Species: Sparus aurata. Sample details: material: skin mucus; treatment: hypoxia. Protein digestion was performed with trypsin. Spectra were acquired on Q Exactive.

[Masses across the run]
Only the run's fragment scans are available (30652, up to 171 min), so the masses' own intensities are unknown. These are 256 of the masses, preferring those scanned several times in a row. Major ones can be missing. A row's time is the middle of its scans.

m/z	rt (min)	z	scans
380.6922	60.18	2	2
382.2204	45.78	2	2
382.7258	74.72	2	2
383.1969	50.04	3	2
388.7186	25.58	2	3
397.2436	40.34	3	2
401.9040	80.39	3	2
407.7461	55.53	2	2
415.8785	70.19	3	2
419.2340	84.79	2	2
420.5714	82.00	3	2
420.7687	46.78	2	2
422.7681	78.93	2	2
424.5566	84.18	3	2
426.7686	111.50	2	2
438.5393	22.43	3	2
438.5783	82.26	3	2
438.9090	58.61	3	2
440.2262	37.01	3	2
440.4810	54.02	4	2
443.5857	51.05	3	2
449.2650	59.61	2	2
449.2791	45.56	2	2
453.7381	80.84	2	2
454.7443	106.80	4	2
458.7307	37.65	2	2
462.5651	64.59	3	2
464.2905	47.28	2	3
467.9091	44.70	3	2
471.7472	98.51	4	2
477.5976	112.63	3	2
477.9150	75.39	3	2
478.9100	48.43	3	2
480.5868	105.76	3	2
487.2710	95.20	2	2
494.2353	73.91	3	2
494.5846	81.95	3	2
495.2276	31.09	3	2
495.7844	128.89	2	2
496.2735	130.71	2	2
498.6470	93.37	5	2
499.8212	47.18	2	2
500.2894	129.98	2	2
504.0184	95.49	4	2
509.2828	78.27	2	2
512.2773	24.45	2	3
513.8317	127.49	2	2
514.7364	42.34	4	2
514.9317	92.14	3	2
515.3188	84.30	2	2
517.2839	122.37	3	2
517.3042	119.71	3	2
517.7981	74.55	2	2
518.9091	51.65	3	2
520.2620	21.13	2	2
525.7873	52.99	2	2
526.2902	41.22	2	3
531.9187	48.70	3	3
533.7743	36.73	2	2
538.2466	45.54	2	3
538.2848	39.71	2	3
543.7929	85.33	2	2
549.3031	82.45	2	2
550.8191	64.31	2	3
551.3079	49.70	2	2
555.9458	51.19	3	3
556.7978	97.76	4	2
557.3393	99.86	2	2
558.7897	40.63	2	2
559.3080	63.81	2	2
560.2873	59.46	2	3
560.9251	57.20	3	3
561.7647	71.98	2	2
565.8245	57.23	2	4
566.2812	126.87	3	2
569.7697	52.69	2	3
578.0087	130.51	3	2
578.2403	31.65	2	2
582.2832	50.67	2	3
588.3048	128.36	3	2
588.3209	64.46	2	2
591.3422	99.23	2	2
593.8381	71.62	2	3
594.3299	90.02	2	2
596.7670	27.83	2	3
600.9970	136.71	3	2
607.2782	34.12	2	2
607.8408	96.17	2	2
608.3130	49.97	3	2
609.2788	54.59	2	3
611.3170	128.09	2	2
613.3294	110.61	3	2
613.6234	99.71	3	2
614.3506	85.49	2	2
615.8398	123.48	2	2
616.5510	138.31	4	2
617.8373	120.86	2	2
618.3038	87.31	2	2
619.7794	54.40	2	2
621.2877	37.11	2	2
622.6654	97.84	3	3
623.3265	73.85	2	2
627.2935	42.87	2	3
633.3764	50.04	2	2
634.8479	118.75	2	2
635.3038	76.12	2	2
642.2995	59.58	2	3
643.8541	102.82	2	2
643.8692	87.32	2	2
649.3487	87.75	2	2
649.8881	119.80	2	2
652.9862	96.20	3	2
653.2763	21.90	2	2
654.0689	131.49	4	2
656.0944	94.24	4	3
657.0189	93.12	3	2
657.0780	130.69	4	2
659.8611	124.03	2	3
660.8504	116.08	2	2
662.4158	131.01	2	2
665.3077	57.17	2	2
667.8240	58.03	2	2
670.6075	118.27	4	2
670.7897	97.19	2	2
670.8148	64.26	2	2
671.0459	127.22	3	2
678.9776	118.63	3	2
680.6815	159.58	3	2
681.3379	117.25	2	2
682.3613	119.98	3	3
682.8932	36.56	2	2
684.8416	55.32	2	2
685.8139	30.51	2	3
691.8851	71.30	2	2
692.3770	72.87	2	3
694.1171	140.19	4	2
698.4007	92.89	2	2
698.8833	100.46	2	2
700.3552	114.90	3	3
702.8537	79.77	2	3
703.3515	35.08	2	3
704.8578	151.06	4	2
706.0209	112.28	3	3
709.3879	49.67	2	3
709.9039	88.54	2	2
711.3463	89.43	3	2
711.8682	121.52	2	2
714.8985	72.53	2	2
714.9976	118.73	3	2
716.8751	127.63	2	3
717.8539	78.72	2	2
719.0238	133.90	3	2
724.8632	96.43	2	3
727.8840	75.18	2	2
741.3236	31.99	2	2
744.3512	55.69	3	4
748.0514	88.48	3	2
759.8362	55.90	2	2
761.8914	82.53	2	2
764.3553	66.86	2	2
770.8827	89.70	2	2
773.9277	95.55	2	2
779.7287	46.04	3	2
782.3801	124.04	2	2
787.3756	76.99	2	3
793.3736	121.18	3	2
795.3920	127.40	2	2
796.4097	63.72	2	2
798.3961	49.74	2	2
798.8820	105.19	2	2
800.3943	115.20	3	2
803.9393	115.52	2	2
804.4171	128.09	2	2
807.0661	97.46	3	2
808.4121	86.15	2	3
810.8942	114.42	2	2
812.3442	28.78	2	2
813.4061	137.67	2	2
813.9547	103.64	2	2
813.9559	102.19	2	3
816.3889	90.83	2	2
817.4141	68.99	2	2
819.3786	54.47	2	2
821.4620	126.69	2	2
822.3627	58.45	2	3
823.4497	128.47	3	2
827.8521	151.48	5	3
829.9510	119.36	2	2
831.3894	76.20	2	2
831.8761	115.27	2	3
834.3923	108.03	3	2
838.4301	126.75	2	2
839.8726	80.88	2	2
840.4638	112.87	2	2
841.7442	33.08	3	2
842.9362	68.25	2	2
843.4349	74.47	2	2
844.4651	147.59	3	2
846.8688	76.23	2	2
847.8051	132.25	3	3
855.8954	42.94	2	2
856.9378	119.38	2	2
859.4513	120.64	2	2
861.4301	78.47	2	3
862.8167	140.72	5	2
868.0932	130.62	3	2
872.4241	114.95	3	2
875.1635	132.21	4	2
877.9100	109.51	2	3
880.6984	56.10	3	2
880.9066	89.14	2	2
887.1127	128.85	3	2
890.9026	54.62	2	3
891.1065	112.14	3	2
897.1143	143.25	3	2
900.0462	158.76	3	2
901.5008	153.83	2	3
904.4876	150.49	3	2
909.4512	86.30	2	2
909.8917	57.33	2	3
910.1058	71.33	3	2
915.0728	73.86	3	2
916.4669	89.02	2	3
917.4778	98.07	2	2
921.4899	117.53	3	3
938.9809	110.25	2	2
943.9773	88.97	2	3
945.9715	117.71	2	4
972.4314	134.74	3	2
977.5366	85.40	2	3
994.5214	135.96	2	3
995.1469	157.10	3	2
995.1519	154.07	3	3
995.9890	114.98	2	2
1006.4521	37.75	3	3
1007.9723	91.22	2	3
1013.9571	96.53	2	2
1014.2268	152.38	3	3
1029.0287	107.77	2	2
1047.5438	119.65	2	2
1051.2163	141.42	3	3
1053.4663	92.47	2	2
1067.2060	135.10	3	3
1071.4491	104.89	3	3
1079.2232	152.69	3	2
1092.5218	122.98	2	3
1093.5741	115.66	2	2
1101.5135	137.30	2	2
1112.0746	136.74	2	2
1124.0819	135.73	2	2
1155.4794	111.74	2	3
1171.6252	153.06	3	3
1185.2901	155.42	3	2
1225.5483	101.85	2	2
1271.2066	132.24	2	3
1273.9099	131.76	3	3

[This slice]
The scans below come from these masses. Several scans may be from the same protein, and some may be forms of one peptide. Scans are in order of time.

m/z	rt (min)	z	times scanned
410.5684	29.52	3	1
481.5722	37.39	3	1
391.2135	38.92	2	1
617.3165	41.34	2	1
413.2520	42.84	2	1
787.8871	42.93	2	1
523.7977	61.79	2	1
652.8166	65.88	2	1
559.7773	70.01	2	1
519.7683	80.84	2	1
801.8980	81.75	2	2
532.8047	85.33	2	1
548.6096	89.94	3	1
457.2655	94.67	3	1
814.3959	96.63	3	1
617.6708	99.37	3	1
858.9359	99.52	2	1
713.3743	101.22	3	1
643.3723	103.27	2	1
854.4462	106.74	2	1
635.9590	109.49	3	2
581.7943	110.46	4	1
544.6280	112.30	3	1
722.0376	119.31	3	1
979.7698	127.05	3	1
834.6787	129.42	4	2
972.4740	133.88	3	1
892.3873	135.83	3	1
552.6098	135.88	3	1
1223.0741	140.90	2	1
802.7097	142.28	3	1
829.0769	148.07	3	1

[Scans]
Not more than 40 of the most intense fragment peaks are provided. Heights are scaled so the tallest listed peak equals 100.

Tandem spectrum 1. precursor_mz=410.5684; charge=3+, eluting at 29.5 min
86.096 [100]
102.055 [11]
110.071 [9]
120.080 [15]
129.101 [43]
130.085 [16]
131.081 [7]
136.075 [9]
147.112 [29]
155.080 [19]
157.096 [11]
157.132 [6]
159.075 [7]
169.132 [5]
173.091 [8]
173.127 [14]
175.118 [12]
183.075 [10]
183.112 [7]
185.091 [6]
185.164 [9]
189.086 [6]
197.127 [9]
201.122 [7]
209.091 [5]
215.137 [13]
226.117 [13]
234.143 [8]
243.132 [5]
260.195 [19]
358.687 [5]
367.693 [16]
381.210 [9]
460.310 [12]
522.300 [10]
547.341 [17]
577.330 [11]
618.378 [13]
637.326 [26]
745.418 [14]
Putative peptide: LENKPAPVFSK
Probability: 99%
Matched peaks:
  86.096 imm(L/I)
  102.055 imm(E)
  120.080 imm(F)
  129.101 y1-H2O
  130.085 y1-NH3
  147.112 y1
  215.137 a2
  234.143 y2
  243.132 b2
  381.210 y3
  577.330 y5
  745.418 y7

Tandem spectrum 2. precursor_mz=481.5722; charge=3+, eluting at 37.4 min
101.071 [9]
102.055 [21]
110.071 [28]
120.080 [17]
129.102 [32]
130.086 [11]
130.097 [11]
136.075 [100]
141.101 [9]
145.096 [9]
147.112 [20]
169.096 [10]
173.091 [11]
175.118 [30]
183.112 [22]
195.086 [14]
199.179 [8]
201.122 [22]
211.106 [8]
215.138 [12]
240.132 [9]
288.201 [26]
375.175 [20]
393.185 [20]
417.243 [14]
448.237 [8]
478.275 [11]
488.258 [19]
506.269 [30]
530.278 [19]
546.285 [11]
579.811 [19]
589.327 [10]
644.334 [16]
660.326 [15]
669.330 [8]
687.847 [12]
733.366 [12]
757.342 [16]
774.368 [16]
Putative peptide: HGPTIYNNEEIR
Probability: 99%
Matched peaks:
  102.055 imm(E)
  110.071 imm(H)
  136.075 imm(Y)
  175.118 y1
  195.086 b2
  215.138 int. TI
  288.201 y2
  375.175 b4-H2O
  393.185 b4
  417.243 y3
  478.275 a5
  488.258 b5-H2O
  506.269 b5
  546.285 y4
  660.326 y5
  669.330 b6
  757.342 y6-NH3
  774.368 y6

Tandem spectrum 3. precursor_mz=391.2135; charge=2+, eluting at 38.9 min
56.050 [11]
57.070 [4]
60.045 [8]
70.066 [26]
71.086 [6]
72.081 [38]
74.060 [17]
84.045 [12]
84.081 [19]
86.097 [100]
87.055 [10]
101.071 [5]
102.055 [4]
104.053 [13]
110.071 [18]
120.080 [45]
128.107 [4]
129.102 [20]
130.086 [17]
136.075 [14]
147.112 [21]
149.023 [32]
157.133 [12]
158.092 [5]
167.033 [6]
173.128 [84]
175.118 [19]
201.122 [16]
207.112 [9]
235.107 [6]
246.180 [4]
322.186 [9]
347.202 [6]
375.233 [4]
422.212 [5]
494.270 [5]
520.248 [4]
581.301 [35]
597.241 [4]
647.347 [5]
Putative peptide: SLSFTAR
Probability: 95%
Matched peaks:
  60.045 a1
  74.060 imm(T)
  86.097 imm(L/I)
  120.080 imm(F)
  158.092 y1-NH3
  173.128 a2
  175.118 y1
  201.122 b2
  207.112 int. SF-CO
  235.107 int. SF
  347.202 y3
  494.270 y4
  581.301 y5

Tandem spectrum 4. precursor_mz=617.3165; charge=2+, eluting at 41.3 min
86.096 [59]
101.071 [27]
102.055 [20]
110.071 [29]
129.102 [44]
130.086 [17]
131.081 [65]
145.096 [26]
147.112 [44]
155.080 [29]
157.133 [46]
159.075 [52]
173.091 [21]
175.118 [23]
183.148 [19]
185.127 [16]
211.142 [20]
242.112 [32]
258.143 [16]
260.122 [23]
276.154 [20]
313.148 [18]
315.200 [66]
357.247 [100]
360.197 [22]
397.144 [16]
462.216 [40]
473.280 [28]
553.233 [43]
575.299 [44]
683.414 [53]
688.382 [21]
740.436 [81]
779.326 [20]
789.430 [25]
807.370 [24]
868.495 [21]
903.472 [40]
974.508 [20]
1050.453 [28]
Putative peptide: SATANTILGEEK
Probability: 90%
Matched peaks:
  86.096 imm(L/I)
  102.055 imm(E)
  129.102 y1-H2O
  130.086 y1-NH3
  131.081 a2
  147.112 y1
  159.075 b2
  242.112 b3-H2O
  258.143 y2-H2O
  260.122 b3
  276.154 y2
  313.148 b4-H2O
  462.216 y4
  575.299 y5
  688.382 y6
  789.430 y7
  903.472 y8
  974.508 y9
Probably mixed in: VGHGSDPETTQGPLINAR/3 at m/z 616.98, with y1 175.118, y3 360.197, y4 473.280, b6 553.233, y6 683.414, y7 740.436, b8 779.326, y8 868.495

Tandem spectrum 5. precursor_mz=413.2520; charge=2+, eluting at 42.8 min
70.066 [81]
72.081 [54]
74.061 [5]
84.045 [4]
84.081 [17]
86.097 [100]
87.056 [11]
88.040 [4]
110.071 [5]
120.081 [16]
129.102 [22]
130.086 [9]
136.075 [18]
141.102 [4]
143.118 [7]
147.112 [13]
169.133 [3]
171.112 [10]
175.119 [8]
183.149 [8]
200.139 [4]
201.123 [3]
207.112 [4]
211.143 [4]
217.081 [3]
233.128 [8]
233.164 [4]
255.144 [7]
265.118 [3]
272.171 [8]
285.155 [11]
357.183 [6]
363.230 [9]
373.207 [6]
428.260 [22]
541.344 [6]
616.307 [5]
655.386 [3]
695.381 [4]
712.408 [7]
Putative peptide: LGNLGVPR
Probability: 99%
Matched peaks:
  70.066 imm(P)
  72.081 imm(V)
  86.097 imm(L/I)
  87.056 imm(N)
  143.118 a2
  171.112 b2
  175.119 y1
  255.144 y2-NH3
  272.171 y2
  285.155 b3
  428.260 y4
  541.344 y5
  655.386 y6
  695.381 y7-NH3
  712.408 y7

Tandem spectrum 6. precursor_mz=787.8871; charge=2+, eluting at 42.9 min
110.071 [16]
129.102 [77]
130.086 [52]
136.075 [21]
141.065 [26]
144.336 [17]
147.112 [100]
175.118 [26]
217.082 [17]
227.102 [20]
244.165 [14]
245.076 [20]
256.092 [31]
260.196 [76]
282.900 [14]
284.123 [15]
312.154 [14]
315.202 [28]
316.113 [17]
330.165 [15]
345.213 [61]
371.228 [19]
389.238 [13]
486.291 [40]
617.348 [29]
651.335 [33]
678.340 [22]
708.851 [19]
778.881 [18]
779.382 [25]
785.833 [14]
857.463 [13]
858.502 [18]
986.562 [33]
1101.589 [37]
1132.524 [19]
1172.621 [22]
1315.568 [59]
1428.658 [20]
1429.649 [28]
Putative peptide: GTDEADQARLEELK
Probability: 99%
Matched peaks:
  129.102 y1-H2O
  130.086 y1-NH3
  141.065 b2-H2O
  147.112 y1
  217.082 int. TD
  245.076 int. DE
  256.092 b3-H2O
  260.196 y2
  316.113 int. DEA
  371.228 y3-H2O
  389.238 y3
  651.335 y11++
  708.851 y12++
  778.881 p-H2O++
  779.382 p-H2O++ iso1
  858.502 y7
  986.562 y8
  1101.589 y9
  1172.621 y10
  1315.568 b12
  1428.658 b13
  1429.649 b13 iso1

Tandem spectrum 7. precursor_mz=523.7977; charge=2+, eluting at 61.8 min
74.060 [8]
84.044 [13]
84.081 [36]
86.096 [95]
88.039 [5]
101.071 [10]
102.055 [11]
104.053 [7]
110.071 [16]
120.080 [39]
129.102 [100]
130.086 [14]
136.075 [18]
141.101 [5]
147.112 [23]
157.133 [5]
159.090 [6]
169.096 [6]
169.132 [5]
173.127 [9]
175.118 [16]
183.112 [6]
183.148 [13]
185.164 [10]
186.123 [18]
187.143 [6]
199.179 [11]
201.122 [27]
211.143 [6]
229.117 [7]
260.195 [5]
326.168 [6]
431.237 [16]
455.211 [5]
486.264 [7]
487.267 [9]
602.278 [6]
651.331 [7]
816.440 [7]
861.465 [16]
Putative peptide: GKPIDEFLK
Probability: 99%
Matched peaks:
  84.044 imm(E-H2O)
  84.081 imm(K-NH3)
  86.096 imm(L/I)
  88.039 imm(D)
  102.055 imm(E)
  120.080 imm(F)
  129.102 y1-H2O
  130.086 y1-NH3
  147.112 y1
  169.096 b2-NH3
  186.123 b2
  260.195 y2
  326.168 y5++
  431.237 y7++
  455.211 int. PIDE
  602.278 int. PIDEF
  651.331 y5
  861.465 y7

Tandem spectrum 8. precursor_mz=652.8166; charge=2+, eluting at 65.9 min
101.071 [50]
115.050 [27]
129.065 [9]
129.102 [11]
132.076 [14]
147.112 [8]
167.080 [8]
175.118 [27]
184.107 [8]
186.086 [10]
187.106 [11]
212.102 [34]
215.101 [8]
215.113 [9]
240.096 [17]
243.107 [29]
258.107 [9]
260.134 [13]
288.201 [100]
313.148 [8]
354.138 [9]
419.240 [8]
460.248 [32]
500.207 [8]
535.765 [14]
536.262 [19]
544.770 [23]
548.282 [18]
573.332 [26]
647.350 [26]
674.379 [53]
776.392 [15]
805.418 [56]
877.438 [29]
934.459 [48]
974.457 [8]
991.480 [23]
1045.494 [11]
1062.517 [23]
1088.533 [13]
Putative peptide: GGQQEMTLGDLR
Probability: 99%
Matched peaks:
  101.071 imm(Q)
  115.050 b2
  175.118 y1
  186.086 int. GQ
  215.113 a3
  240.096 int. QE-H2O
  243.107 b3
  258.107 int. QE
  288.201 y2
  354.138 b4-NH3
  460.248 y4
  500.207 b5
  573.332 y5
  674.379 y6
  805.418 y7
  934.459 y8
  1045.494 y9-NH3
  1062.517 y9

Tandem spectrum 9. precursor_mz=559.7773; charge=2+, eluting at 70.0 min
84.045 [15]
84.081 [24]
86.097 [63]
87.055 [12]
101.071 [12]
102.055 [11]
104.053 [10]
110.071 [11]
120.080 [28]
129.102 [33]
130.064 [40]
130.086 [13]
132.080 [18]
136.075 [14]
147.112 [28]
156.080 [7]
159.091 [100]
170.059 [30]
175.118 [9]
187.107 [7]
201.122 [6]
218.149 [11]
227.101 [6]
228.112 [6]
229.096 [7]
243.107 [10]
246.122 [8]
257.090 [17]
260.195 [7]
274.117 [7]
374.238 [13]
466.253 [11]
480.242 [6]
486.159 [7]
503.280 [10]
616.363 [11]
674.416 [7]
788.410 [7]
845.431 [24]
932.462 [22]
Putative peptide: WSGGDLENLK
Probability: 99%
Matched peaks:
  84.045 imm(E-H2O)
  84.081 imm(K-NH3)
  86.097 imm(L/I)
  87.055 imm(N)
  102.055 imm(E)
  129.102 y1-H2O
  130.086 y1-NH3
  147.112 y1
  159.091 imm(W)
  246.122 a2
  260.195 y2
  274.117 b2
  374.238 y3
  503.280 y4
  616.363 y5
  788.410 y7
  845.431 y8
  932.462 y9

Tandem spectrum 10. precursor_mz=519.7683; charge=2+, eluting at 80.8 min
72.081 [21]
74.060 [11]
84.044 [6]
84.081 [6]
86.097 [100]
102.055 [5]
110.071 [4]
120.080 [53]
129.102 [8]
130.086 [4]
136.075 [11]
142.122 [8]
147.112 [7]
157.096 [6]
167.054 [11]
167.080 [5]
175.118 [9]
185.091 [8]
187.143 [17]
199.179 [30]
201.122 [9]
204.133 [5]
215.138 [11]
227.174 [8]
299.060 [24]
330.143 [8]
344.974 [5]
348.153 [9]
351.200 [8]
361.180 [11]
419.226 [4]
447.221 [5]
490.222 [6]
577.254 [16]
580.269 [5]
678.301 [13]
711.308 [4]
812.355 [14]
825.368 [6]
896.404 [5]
Putative peptide: LLTMNDFGK
Probability: 99%
Matched peaks:
  74.060 imm(T)
  84.081 imm(K-NH3)
  86.097 imm(L/I)
  120.080 imm(F)
  129.102 y1-H2O
  130.086 y1-NH3
  147.112 y1
  187.143 int. LT-CO
  199.179 a2
  204.133 y2
  215.138 int. LT
  227.174 b2
  351.200 y3
  580.269 y5
  711.308 y6
  812.355 y7

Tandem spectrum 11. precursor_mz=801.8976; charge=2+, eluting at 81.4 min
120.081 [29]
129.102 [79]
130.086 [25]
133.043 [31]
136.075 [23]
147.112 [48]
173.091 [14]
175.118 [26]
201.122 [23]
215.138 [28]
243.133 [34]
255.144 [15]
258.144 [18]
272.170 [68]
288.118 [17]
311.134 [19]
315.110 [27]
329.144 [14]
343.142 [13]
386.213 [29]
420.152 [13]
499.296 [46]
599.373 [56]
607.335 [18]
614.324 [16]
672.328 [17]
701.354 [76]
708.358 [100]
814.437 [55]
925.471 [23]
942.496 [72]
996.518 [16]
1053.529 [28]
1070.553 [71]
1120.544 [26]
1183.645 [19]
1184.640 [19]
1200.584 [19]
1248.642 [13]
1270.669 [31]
Putative peptide: ATC[+57.0215]SLQQLSDLNPR
Probability: 99%
Matched peaks:
  133.043 imm(C(cam))
  173.091 b2
  175.118 y1
  201.122 int. SL
  255.144 y2-NH3
  272.170 y2
  315.110 b3-H2O
  386.213 y3
  420.152 b4
  499.296 y4
  614.324 y5
  701.354 y6
  814.437 y7
  925.471 y8-NH3
  942.496 y8
  1053.529 y9-NH3
  1070.553 y9
  1183.645 y10
  1184.640 y10 iso1
  1270.669 y11

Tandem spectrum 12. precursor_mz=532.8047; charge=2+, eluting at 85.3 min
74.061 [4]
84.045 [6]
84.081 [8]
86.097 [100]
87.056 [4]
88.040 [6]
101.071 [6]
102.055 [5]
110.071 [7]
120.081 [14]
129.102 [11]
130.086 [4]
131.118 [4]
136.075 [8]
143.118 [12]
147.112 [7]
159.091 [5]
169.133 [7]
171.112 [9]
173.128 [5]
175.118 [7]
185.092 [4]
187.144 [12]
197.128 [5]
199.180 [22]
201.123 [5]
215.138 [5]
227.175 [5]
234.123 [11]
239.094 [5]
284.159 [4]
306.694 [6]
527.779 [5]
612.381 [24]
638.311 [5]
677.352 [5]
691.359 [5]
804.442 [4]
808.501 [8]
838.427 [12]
Putative peptide: IISIFSGAEK
Probability: 90%
Matched peaks:
  84.045 imm(E-H2O)
  84.081 imm(K-NH3)
  86.097 imm(L/I)
  102.055 imm(E)
  120.081 imm(F)
  129.102 y1-H2O
  130.086 y1-NH3
  147.112 y1
  173.128 int. IS-CO
  199.180 a2
  201.123 int. IS
  227.175 b2
  638.311 y6
  838.427 y8

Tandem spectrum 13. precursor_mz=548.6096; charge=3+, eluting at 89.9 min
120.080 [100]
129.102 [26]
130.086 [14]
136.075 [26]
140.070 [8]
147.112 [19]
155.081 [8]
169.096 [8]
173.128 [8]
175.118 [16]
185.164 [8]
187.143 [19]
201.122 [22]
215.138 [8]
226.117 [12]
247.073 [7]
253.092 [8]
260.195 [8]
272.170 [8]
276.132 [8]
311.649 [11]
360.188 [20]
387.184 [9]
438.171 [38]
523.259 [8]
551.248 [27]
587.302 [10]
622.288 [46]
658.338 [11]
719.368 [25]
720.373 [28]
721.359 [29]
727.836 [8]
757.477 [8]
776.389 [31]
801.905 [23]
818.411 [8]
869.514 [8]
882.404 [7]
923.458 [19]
Putative peptide: HDGQIAVFGPAFQEK
Probability: 99%
Matched peaks:
  120.080 imm(F)
  129.102 y1-H2O
  130.086 y1-NH3
  147.112 y1
  155.081 int. GP
  169.096 int. PA
  226.117 int. GPA
  253.092 b2
  276.132 b5++
  311.649 b6++
  360.188 y6++
  387.184 y3-NH3
  438.171 b4
  523.259 a5
  551.248 b5
  622.288 b6
  719.368 y6
  721.359 b7
  776.389 y7
  923.458 y8

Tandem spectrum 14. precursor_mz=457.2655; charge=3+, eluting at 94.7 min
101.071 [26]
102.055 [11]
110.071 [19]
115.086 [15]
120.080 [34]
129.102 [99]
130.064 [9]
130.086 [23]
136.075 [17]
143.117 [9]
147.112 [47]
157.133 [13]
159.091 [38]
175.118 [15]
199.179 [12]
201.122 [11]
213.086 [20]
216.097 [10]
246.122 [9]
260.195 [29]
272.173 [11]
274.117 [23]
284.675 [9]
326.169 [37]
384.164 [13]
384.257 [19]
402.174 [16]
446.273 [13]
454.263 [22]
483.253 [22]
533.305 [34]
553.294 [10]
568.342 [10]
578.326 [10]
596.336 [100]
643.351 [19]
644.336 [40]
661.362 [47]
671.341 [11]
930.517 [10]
Putative peptide: AAKPDLIQSWIK
Probability: 99%
Matched peaks:
  101.071 imm(Q)
  115.086 a2
  129.102 y1-H2O
  130.086 y1-NH3
  147.112 y1
  159.091 imm(W)
  213.086 int. PD
  216.097 int. QS
  246.122 int. SW-CO
  260.195 y2
  274.117 int. SW
  326.169 int. PDL
  384.164 int. QSW-H2O
  402.174 int. QSW
  446.273 y3
  454.263 int. KPDL
  483.253 b5
  533.305 y4
  568.342 a6
  578.326 b6-H2O
  596.336 b6
  643.351 y5-H2O
  644.336 y5-NH3
  661.362 y5

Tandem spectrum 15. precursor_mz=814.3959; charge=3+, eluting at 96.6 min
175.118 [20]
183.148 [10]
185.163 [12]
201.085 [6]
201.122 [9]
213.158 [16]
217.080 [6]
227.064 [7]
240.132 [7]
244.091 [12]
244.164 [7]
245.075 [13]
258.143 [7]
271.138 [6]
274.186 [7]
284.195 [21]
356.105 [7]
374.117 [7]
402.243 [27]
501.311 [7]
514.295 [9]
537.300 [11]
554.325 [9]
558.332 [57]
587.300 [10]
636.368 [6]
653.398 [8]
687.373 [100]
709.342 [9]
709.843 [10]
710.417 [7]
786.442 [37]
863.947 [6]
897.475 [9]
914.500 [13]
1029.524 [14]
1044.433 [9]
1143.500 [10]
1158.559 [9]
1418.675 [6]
Putative peptide: VLAVNGVGEAEDEEDQVEGVQVR
Probability: 99%
Matched peaks:
  175.118 y1
  185.163 a2
  201.085 int. EA
  213.158 b2
  217.080 int. ED-CO
  227.064 int. ED-H2O
  244.091 int. DQ
  245.075 int. ED
  271.138 int. VNG
  274.186 y2
  284.195 b3
  356.105 int. EDE-H2O
  374.117 int. EDE
  402.243 y3
  501.311 y4
  537.300 b6-NH3
  554.325 b6
  558.332 y5
  636.368 b7-NH3
  653.398 b7
  687.373 y6
  710.417 b8
  786.442 y7
  897.475 y8-NH3
  914.500 y8
  1029.524 y9
  1158.559 y10

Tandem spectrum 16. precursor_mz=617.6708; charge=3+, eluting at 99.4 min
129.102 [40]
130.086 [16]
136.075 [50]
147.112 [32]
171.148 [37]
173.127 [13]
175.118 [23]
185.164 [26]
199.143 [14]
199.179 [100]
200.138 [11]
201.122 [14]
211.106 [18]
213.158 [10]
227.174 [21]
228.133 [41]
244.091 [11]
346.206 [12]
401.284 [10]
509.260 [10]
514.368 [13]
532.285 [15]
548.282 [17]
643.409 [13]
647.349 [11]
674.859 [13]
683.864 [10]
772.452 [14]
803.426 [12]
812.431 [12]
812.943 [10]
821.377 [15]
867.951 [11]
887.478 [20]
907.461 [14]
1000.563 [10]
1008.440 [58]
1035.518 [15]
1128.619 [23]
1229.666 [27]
Putative peptide: VQVSAHTGALDEELLLR
Probability: 99%
Matched peaks:
  175.118 y1
  200.138 a2
  211.106 b2-NH3
  228.133 b2
  401.284 y3
  514.368 y4
  643.409 y5
  674.859 y12-H2O++
  683.864 y12++
  772.452 y6
  803.426 y15-H2O++
  812.431 y15++
  867.951 y16-NH3++
  887.478 y7
  1000.563 y8
  1128.619 y10
  1229.666 y11

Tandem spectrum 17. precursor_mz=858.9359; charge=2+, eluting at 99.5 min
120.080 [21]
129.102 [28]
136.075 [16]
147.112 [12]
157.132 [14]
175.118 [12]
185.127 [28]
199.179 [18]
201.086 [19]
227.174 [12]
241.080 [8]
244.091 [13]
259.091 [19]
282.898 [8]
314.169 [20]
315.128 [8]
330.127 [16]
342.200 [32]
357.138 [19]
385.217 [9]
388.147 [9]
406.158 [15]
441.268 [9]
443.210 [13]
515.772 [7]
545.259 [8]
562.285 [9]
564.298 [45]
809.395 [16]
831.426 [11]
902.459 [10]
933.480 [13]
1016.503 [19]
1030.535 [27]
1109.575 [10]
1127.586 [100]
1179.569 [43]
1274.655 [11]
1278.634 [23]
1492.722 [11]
Putative peptide: LAEEFPPGEVLTDTAK
Probability: 90%
Matched peaks:
  120.080 imm(F)
  129.102 y1-H2O
  147.112 y1
  157.132 a2
  185.127 b2
  201.086 int. AE
  241.080 int. EE-H2O
  259.091 int. EE
  314.169 b3
  330.127 int. AEE
  342.200 int. EVL
  388.147 int. EEF-H2O
  406.158 int. EEF
  443.210 b4
  515.772 y10++
  564.298 y11++
  933.480 y9
  1030.535 y10
  1109.575 y11-H2O
  1127.586 y11
  1274.655 y12

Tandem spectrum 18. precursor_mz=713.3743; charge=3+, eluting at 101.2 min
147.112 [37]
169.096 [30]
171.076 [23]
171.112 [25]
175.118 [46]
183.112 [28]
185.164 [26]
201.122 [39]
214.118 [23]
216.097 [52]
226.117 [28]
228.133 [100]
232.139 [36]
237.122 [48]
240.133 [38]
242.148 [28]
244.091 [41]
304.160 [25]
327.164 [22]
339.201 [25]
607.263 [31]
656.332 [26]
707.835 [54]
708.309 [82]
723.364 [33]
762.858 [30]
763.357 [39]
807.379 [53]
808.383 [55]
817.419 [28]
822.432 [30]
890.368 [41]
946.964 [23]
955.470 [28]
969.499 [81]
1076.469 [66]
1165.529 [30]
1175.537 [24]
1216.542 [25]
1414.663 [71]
Putative peptide: LNVGVLQPAAVSVYEHNDGR
Probability: 90%
Matched peaks:
  175.118 y1
  228.133 b2
  232.139 y2
  240.133 int. PAA
  242.148 int. AAV
  339.201 int. LQP
  707.835 y13++
  762.858 y14-H2O++
  763.357 y14-NH3++
  890.368 y7
  1076.469 y9
  1175.537 y10
  1414.663 y13

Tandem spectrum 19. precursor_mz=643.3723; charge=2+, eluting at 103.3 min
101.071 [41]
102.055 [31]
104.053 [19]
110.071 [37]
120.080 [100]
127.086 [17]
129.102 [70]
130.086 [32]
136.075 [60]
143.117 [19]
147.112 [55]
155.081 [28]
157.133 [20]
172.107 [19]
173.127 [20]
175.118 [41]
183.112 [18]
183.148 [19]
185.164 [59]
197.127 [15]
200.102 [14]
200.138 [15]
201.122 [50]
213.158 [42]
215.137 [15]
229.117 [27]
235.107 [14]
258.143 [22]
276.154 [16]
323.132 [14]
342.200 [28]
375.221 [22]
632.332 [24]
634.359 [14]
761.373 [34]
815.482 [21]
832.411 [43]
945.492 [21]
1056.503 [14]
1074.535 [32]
Putative peptide: QATGLDLLVVEK
Probability: 90%
Matched peaks:
  101.071 a1
  102.055 imm(E)
  129.102 y1-H2O
  130.086 y1-NH3
  147.112 y1
  172.107 a2
  200.102 b2
  258.143 y2-H2O
  276.154 y2
  375.221 y3
  634.359 p-H2O++
  815.482 y7
Probably mixed in: LVELAEALESGR/2 at m/z 643.85, with y1 175.118, b2 213.158, b3 342.200, y6 632.332, y7 761.373, y8 832.411, y9 945.492, y10 1074.535

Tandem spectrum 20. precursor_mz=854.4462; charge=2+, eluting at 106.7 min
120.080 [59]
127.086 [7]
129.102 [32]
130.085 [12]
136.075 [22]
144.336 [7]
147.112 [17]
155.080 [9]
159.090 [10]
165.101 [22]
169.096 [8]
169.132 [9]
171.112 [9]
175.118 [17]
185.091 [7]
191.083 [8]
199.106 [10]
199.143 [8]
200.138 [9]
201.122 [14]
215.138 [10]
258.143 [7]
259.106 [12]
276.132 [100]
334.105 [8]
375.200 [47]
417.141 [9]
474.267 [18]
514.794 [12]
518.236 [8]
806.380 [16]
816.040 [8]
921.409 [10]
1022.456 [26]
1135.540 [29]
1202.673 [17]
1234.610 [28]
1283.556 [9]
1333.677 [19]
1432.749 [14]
Putative peptide: FQVVVLTDSSLDEQK
Probability: 99%
Matched peaks:
  120.080 imm(F)
  129.102 y1-H2O
  130.085 y1-NH3
  147.112 y1
  199.143 int. VV
  201.122 int. SL
  215.138 int. LT
  258.143 y2-NH3
  259.106 b2-NH3
  276.132 b2
  375.200 b3
  474.267 b4
  806.380 y7
  921.409 y8
  1022.456 y9
  1135.540 y10
  1234.610 y11
  1333.677 y12
  1432.749 y13

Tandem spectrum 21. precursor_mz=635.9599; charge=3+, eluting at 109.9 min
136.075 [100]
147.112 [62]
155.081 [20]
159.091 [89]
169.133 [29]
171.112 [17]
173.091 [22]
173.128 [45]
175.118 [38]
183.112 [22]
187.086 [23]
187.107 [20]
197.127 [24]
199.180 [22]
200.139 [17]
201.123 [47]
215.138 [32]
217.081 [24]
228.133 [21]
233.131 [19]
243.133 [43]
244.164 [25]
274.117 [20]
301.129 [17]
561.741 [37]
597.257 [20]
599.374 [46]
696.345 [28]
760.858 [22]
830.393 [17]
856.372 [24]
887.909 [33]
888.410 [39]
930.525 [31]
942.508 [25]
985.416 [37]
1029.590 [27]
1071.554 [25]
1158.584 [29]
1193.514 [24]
Putative peptide: EAWNLVAHEC[+57.0215]PNYFR
Probability: 99%
Matched peaks:
  136.075 imm(Y)
  159.091 imm(W)
  173.091 a2
  175.118 y1
  561.741 y8++
  597.257 y9++
  696.345 y5
  856.372 y6
  985.416 y7
  1193.514 y9

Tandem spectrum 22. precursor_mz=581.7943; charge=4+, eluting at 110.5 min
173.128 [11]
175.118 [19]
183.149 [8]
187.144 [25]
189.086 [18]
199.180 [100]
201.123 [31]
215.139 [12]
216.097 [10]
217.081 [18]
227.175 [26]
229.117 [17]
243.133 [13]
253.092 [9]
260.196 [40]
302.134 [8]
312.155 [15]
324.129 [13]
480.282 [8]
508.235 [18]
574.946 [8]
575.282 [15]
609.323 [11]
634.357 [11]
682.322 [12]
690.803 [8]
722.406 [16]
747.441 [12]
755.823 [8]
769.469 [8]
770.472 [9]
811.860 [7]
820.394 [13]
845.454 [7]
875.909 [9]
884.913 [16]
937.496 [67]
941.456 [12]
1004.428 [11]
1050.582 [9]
Putative peptide: LLDTLEYIHDHEYVHADIK
Probability: 90%
Matched peaks:
  199.180 a2
  227.175 b2
  260.196 y2
  324.129 int. HAD
  682.322 y11++
  820.394 y13++
  845.454 y7
  875.909 y14-H2O++
  884.913 y14++
  941.456 y15++
Probably mixed in: LLSQIEGYLK/2 at m/z 582.34, with y4 480.282, y5 609.323, y6 722.406, y8 937.496, y9 1050.582

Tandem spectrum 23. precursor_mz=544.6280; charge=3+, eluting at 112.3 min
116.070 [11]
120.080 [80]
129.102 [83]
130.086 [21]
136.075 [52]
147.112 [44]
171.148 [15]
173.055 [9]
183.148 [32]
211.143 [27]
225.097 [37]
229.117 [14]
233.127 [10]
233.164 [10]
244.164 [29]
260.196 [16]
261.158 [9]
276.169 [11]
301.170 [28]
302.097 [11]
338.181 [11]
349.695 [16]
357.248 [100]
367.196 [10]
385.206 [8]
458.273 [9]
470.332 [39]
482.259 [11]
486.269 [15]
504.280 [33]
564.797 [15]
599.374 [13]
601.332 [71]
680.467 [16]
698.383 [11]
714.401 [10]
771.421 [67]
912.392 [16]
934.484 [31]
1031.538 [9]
Putative peptide: FKLDPPYGDELPLK
Probability: 99%
Matched peaks:
  120.080 imm(F)
  129.102 y1-H2O
  130.086 y1-NH3
  136.075 imm(Y)
  147.112 y1
  173.055 int. GD
  183.148 int. LP-CO
  211.143 int. LP
  229.117 int. LD
  260.196 y2
  276.169 b2
  301.170 b5++
  302.097 int. GDE
  349.695 b6++
  357.248 y3
  470.332 y4
  486.269 b4-H2O
  504.280 b4
  564.797 y10++
  599.374 y5
  601.332 b5
  698.383 b6
  714.401 y6
  771.421 y7
  934.484 y8
  1031.538 y9

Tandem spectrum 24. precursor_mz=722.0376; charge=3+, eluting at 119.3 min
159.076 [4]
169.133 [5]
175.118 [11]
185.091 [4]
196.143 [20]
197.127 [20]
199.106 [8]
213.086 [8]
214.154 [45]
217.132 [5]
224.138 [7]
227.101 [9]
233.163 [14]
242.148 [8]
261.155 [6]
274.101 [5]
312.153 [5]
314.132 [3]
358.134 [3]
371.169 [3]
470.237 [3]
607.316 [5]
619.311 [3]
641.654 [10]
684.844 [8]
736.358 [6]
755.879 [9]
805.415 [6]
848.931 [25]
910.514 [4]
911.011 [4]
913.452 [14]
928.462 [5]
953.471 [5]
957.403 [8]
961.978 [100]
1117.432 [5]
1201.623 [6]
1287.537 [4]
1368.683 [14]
Putative peptide: QIPESVNLYLRDEGFVER
Probability: 90%
Matched peaks:
  175.118 y1
  199.106 int. PE-CO
  214.154 a2
  224.138 b2-H2O
  227.101 int. PE
  242.148 b2
  314.132 int. PES
  607.316 y5
  641.654 y16+++
  736.358 y6
  755.879 y12++
  805.415 y13++
  848.931 y14++
  913.452 y15++
  953.471 y16-NH3++
  961.978 y16++

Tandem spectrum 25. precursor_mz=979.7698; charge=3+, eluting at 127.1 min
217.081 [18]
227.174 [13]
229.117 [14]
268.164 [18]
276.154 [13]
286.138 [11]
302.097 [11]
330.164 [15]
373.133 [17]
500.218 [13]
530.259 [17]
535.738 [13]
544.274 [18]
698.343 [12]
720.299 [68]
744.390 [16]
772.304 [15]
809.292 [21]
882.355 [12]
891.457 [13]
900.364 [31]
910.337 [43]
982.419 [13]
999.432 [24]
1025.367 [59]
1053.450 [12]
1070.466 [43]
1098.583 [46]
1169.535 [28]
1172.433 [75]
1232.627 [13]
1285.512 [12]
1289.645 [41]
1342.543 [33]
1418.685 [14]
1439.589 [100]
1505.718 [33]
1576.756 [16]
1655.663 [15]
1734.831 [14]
Putative peptide: ADGEVDGQQVAVIDTPGLFDTC[+57.0215]EDEEK
Probability: 99%
Matched peaks:
  217.081 int. DT
  229.117 int. EV
  268.164 int. PGL
  276.154 y2
  286.138 int. GEV
  302.097 int. DGE
  330.164 int. IDT
  373.133 b4
  530.259 int. PGLFD
  720.299 y12++
  772.304 b8
  809.292 y6
  882.355 b9-H2O
  900.364 b9
  910.337 y7
  999.432 b10
  1025.367 y8
  1053.450 b11-NH3
  1070.466 b11
  1169.535 b12
  1172.433 y9
  1285.512 y10
  1342.543 y11
  1439.589 y12
  1655.663 y14

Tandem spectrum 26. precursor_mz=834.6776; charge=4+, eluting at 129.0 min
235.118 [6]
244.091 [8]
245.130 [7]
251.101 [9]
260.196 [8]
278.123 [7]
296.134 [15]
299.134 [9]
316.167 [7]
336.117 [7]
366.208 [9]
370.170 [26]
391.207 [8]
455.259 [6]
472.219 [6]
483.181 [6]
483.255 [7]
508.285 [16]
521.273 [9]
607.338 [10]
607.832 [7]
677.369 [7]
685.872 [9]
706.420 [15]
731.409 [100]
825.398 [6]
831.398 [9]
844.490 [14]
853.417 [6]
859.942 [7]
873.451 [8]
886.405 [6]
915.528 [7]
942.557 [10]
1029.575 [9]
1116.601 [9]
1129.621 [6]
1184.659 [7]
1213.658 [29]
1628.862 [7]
Putative peptide: GHTLVVVPHLTESYGQDTSTPSNAIPLC[+57.0215]TLK
Probability: 90%
Matched peaks:
  235.118 int. PH
  244.091 int. QD
  251.101 int. SY
  260.196 y2
  278.123 b3-H2O
  296.134 b3
  299.134 int. PSN
  366.208 y6++
  370.170 int. PSNA
  391.207 b4-H2O
  472.219 int. PLC[+57.0215]T
  483.255 int. PSNAI
  508.285 b5
  521.273 y4
  685.872 b13++
  706.420 b7
  731.409 y6
  831.398 b24+++
  844.490 y7
  859.942 b16++
  915.528 y8
  1029.575 y9
  1116.601 y10
  1213.658 y11

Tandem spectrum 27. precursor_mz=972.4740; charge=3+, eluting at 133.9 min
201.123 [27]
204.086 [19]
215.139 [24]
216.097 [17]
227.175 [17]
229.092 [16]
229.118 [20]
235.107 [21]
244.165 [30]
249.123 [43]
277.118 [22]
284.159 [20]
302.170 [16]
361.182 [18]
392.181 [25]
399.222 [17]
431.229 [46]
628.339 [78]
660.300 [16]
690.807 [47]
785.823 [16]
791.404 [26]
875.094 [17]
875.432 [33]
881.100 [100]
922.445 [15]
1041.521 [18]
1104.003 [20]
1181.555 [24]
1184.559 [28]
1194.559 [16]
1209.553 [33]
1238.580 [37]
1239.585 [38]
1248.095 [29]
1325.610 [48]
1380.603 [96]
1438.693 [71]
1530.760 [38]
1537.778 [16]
Putative peptide: ILGDVGGVVMANAC[+57.0215]GPC[+57.0215]IGQWDRQDVK
Probability: 60%
Matched peaks:
  227.175 b2
  399.222 b4
  628.339 y5-NH3
  1209.553 y22++

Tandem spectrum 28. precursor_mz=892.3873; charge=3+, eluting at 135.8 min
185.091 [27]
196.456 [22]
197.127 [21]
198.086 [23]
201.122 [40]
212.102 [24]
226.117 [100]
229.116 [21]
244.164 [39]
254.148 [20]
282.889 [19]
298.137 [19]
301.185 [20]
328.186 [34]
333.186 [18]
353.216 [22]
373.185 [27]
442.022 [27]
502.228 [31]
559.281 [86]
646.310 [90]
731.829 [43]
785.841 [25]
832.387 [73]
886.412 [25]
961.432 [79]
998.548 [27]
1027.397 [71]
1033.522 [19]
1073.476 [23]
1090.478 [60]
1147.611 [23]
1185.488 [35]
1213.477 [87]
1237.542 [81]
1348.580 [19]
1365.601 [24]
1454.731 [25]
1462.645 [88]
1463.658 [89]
Putative peptide: NTHGPGMSMNWPQFEEWSPEASR
Probability: 90%
Matched peaks:
  185.091 int. SP
  198.086 b2-H2O
  212.102 int. GPG
  226.117 int. PQ
  298.137 int. PEA
  333.186 y3
  373.185 int. PQF
  502.228 int. PQFE
  559.281 y5
  646.310 y6
  731.829 y12++
  832.387 y7
  961.432 y8
  1027.397 b10
  1090.478 y9
  1185.488 a11
  1213.477 b11
  1237.542 y10
  1348.580 y11-NH3
  1365.601 y11
  1462.645 y12
  1463.658 y12 iso1

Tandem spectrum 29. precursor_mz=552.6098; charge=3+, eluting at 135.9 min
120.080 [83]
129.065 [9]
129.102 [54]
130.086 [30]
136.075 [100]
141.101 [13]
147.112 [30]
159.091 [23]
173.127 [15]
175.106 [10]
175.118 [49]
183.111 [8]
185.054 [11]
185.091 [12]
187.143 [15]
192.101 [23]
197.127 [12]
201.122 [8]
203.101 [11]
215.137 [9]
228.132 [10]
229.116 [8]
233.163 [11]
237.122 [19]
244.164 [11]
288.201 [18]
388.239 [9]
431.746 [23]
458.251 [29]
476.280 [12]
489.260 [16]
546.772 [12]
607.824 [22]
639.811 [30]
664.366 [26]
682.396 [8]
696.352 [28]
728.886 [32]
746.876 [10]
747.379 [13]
Putative peptide: YTLWDDFLVDGRR
Probability: 99%
Matched peaks:
  120.080 imm(F)
  136.075 imm(Y)
  159.091 imm(W)
  175.118 y1
  187.143 int. TL-CO
  197.127 int. TL-H2O
  215.137 int. TL
  237.122 a2
  388.239 y3
  431.746 y7++
  489.260 y8++
  546.772 y9++
  639.811 y10++
  696.352 y11++
  746.876 y12++
  747.379 y12++ iso1

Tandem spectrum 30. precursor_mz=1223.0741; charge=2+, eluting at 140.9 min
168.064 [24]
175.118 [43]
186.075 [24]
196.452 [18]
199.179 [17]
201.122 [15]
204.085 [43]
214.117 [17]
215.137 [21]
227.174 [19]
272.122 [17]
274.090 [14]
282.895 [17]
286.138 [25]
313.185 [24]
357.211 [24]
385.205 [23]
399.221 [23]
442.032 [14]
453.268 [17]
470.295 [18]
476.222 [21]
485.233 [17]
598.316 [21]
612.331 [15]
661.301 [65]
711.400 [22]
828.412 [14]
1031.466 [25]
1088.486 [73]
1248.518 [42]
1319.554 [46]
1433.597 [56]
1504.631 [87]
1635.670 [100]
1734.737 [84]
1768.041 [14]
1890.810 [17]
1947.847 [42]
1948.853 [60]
Putative peptide: ILGDVGGVVMANAC[+57.0215]GPC[+57.0215]IGQWDR
Probability: 99%
Matched peaks:
  175.118 y1
  199.179 a2
  214.117 int. VGG
  227.174 b2
  272.122 int. GDV
  286.138 int. LGD
  313.185 int. VGGV
  385.205 int. LGDV
  399.221 b4
  476.222 y3
  612.331 b7
  661.301 y5
  711.400 b8
  1031.466 y8
  1088.486 y9
  1248.518 y10
  1319.554 y11
  1433.597 y12
  1504.631 y13
  1635.670 y14
  1734.737 y15
  1947.847 y18
  1948.853 y18 iso1

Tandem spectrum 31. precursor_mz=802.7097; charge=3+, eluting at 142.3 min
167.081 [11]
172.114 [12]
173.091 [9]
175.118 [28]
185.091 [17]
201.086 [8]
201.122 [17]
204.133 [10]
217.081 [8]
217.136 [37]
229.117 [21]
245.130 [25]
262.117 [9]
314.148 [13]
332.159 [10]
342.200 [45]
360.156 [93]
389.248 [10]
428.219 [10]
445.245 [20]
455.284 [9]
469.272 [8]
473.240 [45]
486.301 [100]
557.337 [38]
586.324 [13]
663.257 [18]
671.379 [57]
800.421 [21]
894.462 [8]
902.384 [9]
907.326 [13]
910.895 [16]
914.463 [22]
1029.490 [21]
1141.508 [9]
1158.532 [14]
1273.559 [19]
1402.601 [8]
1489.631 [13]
Putative peptide: MLDLLPSFSEDEDNENAPTIR
Probability: 99%
Matched peaks:
  167.081 int. PS-H2O
  175.118 y1
  185.091 int. PS
  201.122 int. LD-CO
  217.081 int. SE
  217.136 a2
  229.117 int. LD
  245.130 b2
  332.159 a3
  342.200 int. LDL
  360.156 b3
  389.248 y3
  445.245 a4
  455.284 int. LDLL
  469.272 y4-NH3
  473.240 b4
  486.301 y4
  557.337 y5
  586.324 b5
  663.257 int. PSFSED
  671.379 y6
  800.421 y7
  902.384 y16-NH3++
  910.895 y16++
  914.463 y8
  1029.490 y9
  1141.508 y10-NH3
  1158.532 y10
  1273.559 y11
  1402.601 y12
  1489.631 y13

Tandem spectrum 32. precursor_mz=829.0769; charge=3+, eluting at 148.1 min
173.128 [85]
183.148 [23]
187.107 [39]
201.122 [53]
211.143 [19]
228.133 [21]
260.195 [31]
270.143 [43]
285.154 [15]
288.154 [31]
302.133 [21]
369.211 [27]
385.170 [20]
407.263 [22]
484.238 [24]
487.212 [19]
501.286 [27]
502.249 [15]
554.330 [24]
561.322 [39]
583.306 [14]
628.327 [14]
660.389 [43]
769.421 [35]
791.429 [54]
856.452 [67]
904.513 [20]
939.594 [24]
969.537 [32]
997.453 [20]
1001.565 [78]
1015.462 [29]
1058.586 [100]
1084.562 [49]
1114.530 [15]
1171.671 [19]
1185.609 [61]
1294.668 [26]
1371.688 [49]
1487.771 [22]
Putative peptide: SVTVQDEGQAVWTDLSSQFFLK
Probability: 98%
Matched peaks:
  173.128 int. VT-CO
  187.107 b2
  201.122 int. VT
  228.133 int. VQ
  260.195 y2
  270.143 b3-H2O
  288.154 b3
  369.211 b4-H2O
  407.263 y3
  554.330 y4
  769.421 y6
  856.452 y7
  969.537 y8
  997.453 b10-H2O
  1015.462 b10
  1084.562 y9
  1114.530 b11
  1185.609 y10
  1371.688 y11

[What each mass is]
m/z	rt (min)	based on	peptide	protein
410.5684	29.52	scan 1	LENKPAPVFSK	PUS7
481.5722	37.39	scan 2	HGPTIYNNEEIR	GTPase IMAP family member 9-like (A0A671X384)
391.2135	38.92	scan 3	SLSFTAR	uba7
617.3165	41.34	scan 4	SATANTILGEEK	GTPase IMAP family member 9-like (A0A671X384)
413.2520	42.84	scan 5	LGNLGVPR	VRK1
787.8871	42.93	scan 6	GTDEADQARLEELK	uba7
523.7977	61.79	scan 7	GKPIDEFLK	GTPase IMAP family member 9-like (A0A671X384)
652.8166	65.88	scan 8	GGQQEMTLGDLR	uba7
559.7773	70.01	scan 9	WSGGDLENLK	ACO2
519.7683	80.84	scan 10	LLTMNDFGK	uba7
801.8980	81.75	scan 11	ATC[+57.0215]SLQQLSDLNPR	uba7
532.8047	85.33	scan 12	IISIFSGAEK	pak2b
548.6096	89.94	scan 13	HDGQIAVFGPAFQEK	uba7
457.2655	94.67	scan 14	AAKPDLIQSWIK	VRK1
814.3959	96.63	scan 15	VLAVNGVGEAEDEEDQVEGVQVR	PACSIN3
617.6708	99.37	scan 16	VQVSAHTGALDEELLLR	uba7
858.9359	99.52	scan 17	LAEEFPPGEVLTDTAK	VRK1
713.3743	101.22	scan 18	LNVGVLQPAAVSVYEHNDGR	a variant or close relative of Complement C3-like (A0A671XQY0)
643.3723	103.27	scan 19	QATGLDLLVVEK	INPP5F
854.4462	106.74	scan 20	FQVVVLTDSSLDEQK	uba7
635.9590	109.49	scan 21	EAWNLVAHEC[+57.0215]PNYFR	AKR7L
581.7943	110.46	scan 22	LLDTLEYIHDHEYVHADIK	VRK1
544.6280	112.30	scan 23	FKLDPPYGDELPLK	ACO2
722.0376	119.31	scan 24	QIPESVNLYLRDEGFVER	uba7
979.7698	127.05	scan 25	ADGEVDGQQVAVIDTPGLFDTC[+57.0215]EDEEK	GTPase IMAP family member 9-like (A0A671X384)
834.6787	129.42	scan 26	GHTLVVVPHLTESYGQDTSTPSNAIPLC[+57.0215]TLK	uba7
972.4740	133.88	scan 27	ILGDVGGVVMANAC[+57.0215]GPC[+57.0215]IGQWDRQDVK (uncertain)	ACO2, if the peptide is right
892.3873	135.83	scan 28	NTHGPGMSMNWPQFEEWSPEASR	PACSIN3
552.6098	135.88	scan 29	YTLWDDFLVDGRR	uba7
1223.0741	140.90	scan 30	ILGDVGGVVMANAC[+57.0215]GPC[+57.0215]IGQWDR	ACO2
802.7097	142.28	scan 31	MLDLLPSFSEDEDNENAPTIR	uba7
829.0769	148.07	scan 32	SVTVQDEGQAVWTDLSSQFFLK	uba7

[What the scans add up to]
- Scans 2, 4, 7 and 25: 4 peptides of GTPase IMAP family member 9-like (LOC115573202, A0A671X384). These scans cover residues 33-44, 56-67, 84-110 and 173-181 of its 378 residues.
- Scans 3, 6, 8, 10, 11, 13, 16, 20, 24, 26, 29, 31 and 32: 13 peptides of E1 ubiquitin-activating enzyme (uba7, A0A671XK77). These scans cover residues 52-73, 82-127, 269-277, 336-342, 402-416, 556-586, 609-626, 777-790, 913-937 and 988-1008 of its 1012 residues.
- Scans 5, 14, 17 and 22: 4 peptides of non-specific serine/threonine protein kinase (VRK1, A0A671XG79). These scans cover residues 19-34, 90-101, 105-112 and 161-179 of its 438 residues.
- Scans 9, 23 and 30: 3 peptides of Aconitate hydratase, mitochondrial (ACO2, A0A671U1I2). These scans cover residues 437-459, 524-537 and 576-585 of its 782 residues. Scan 27 may belong here too.
- Scans 15 and 28: 2 peptides of Protein kinase C and casein kinase substrate in neurons 3 (PACSIN3, A0A671VSE8). These scans cover residues 303-325 and 382-404 of its 459 residues.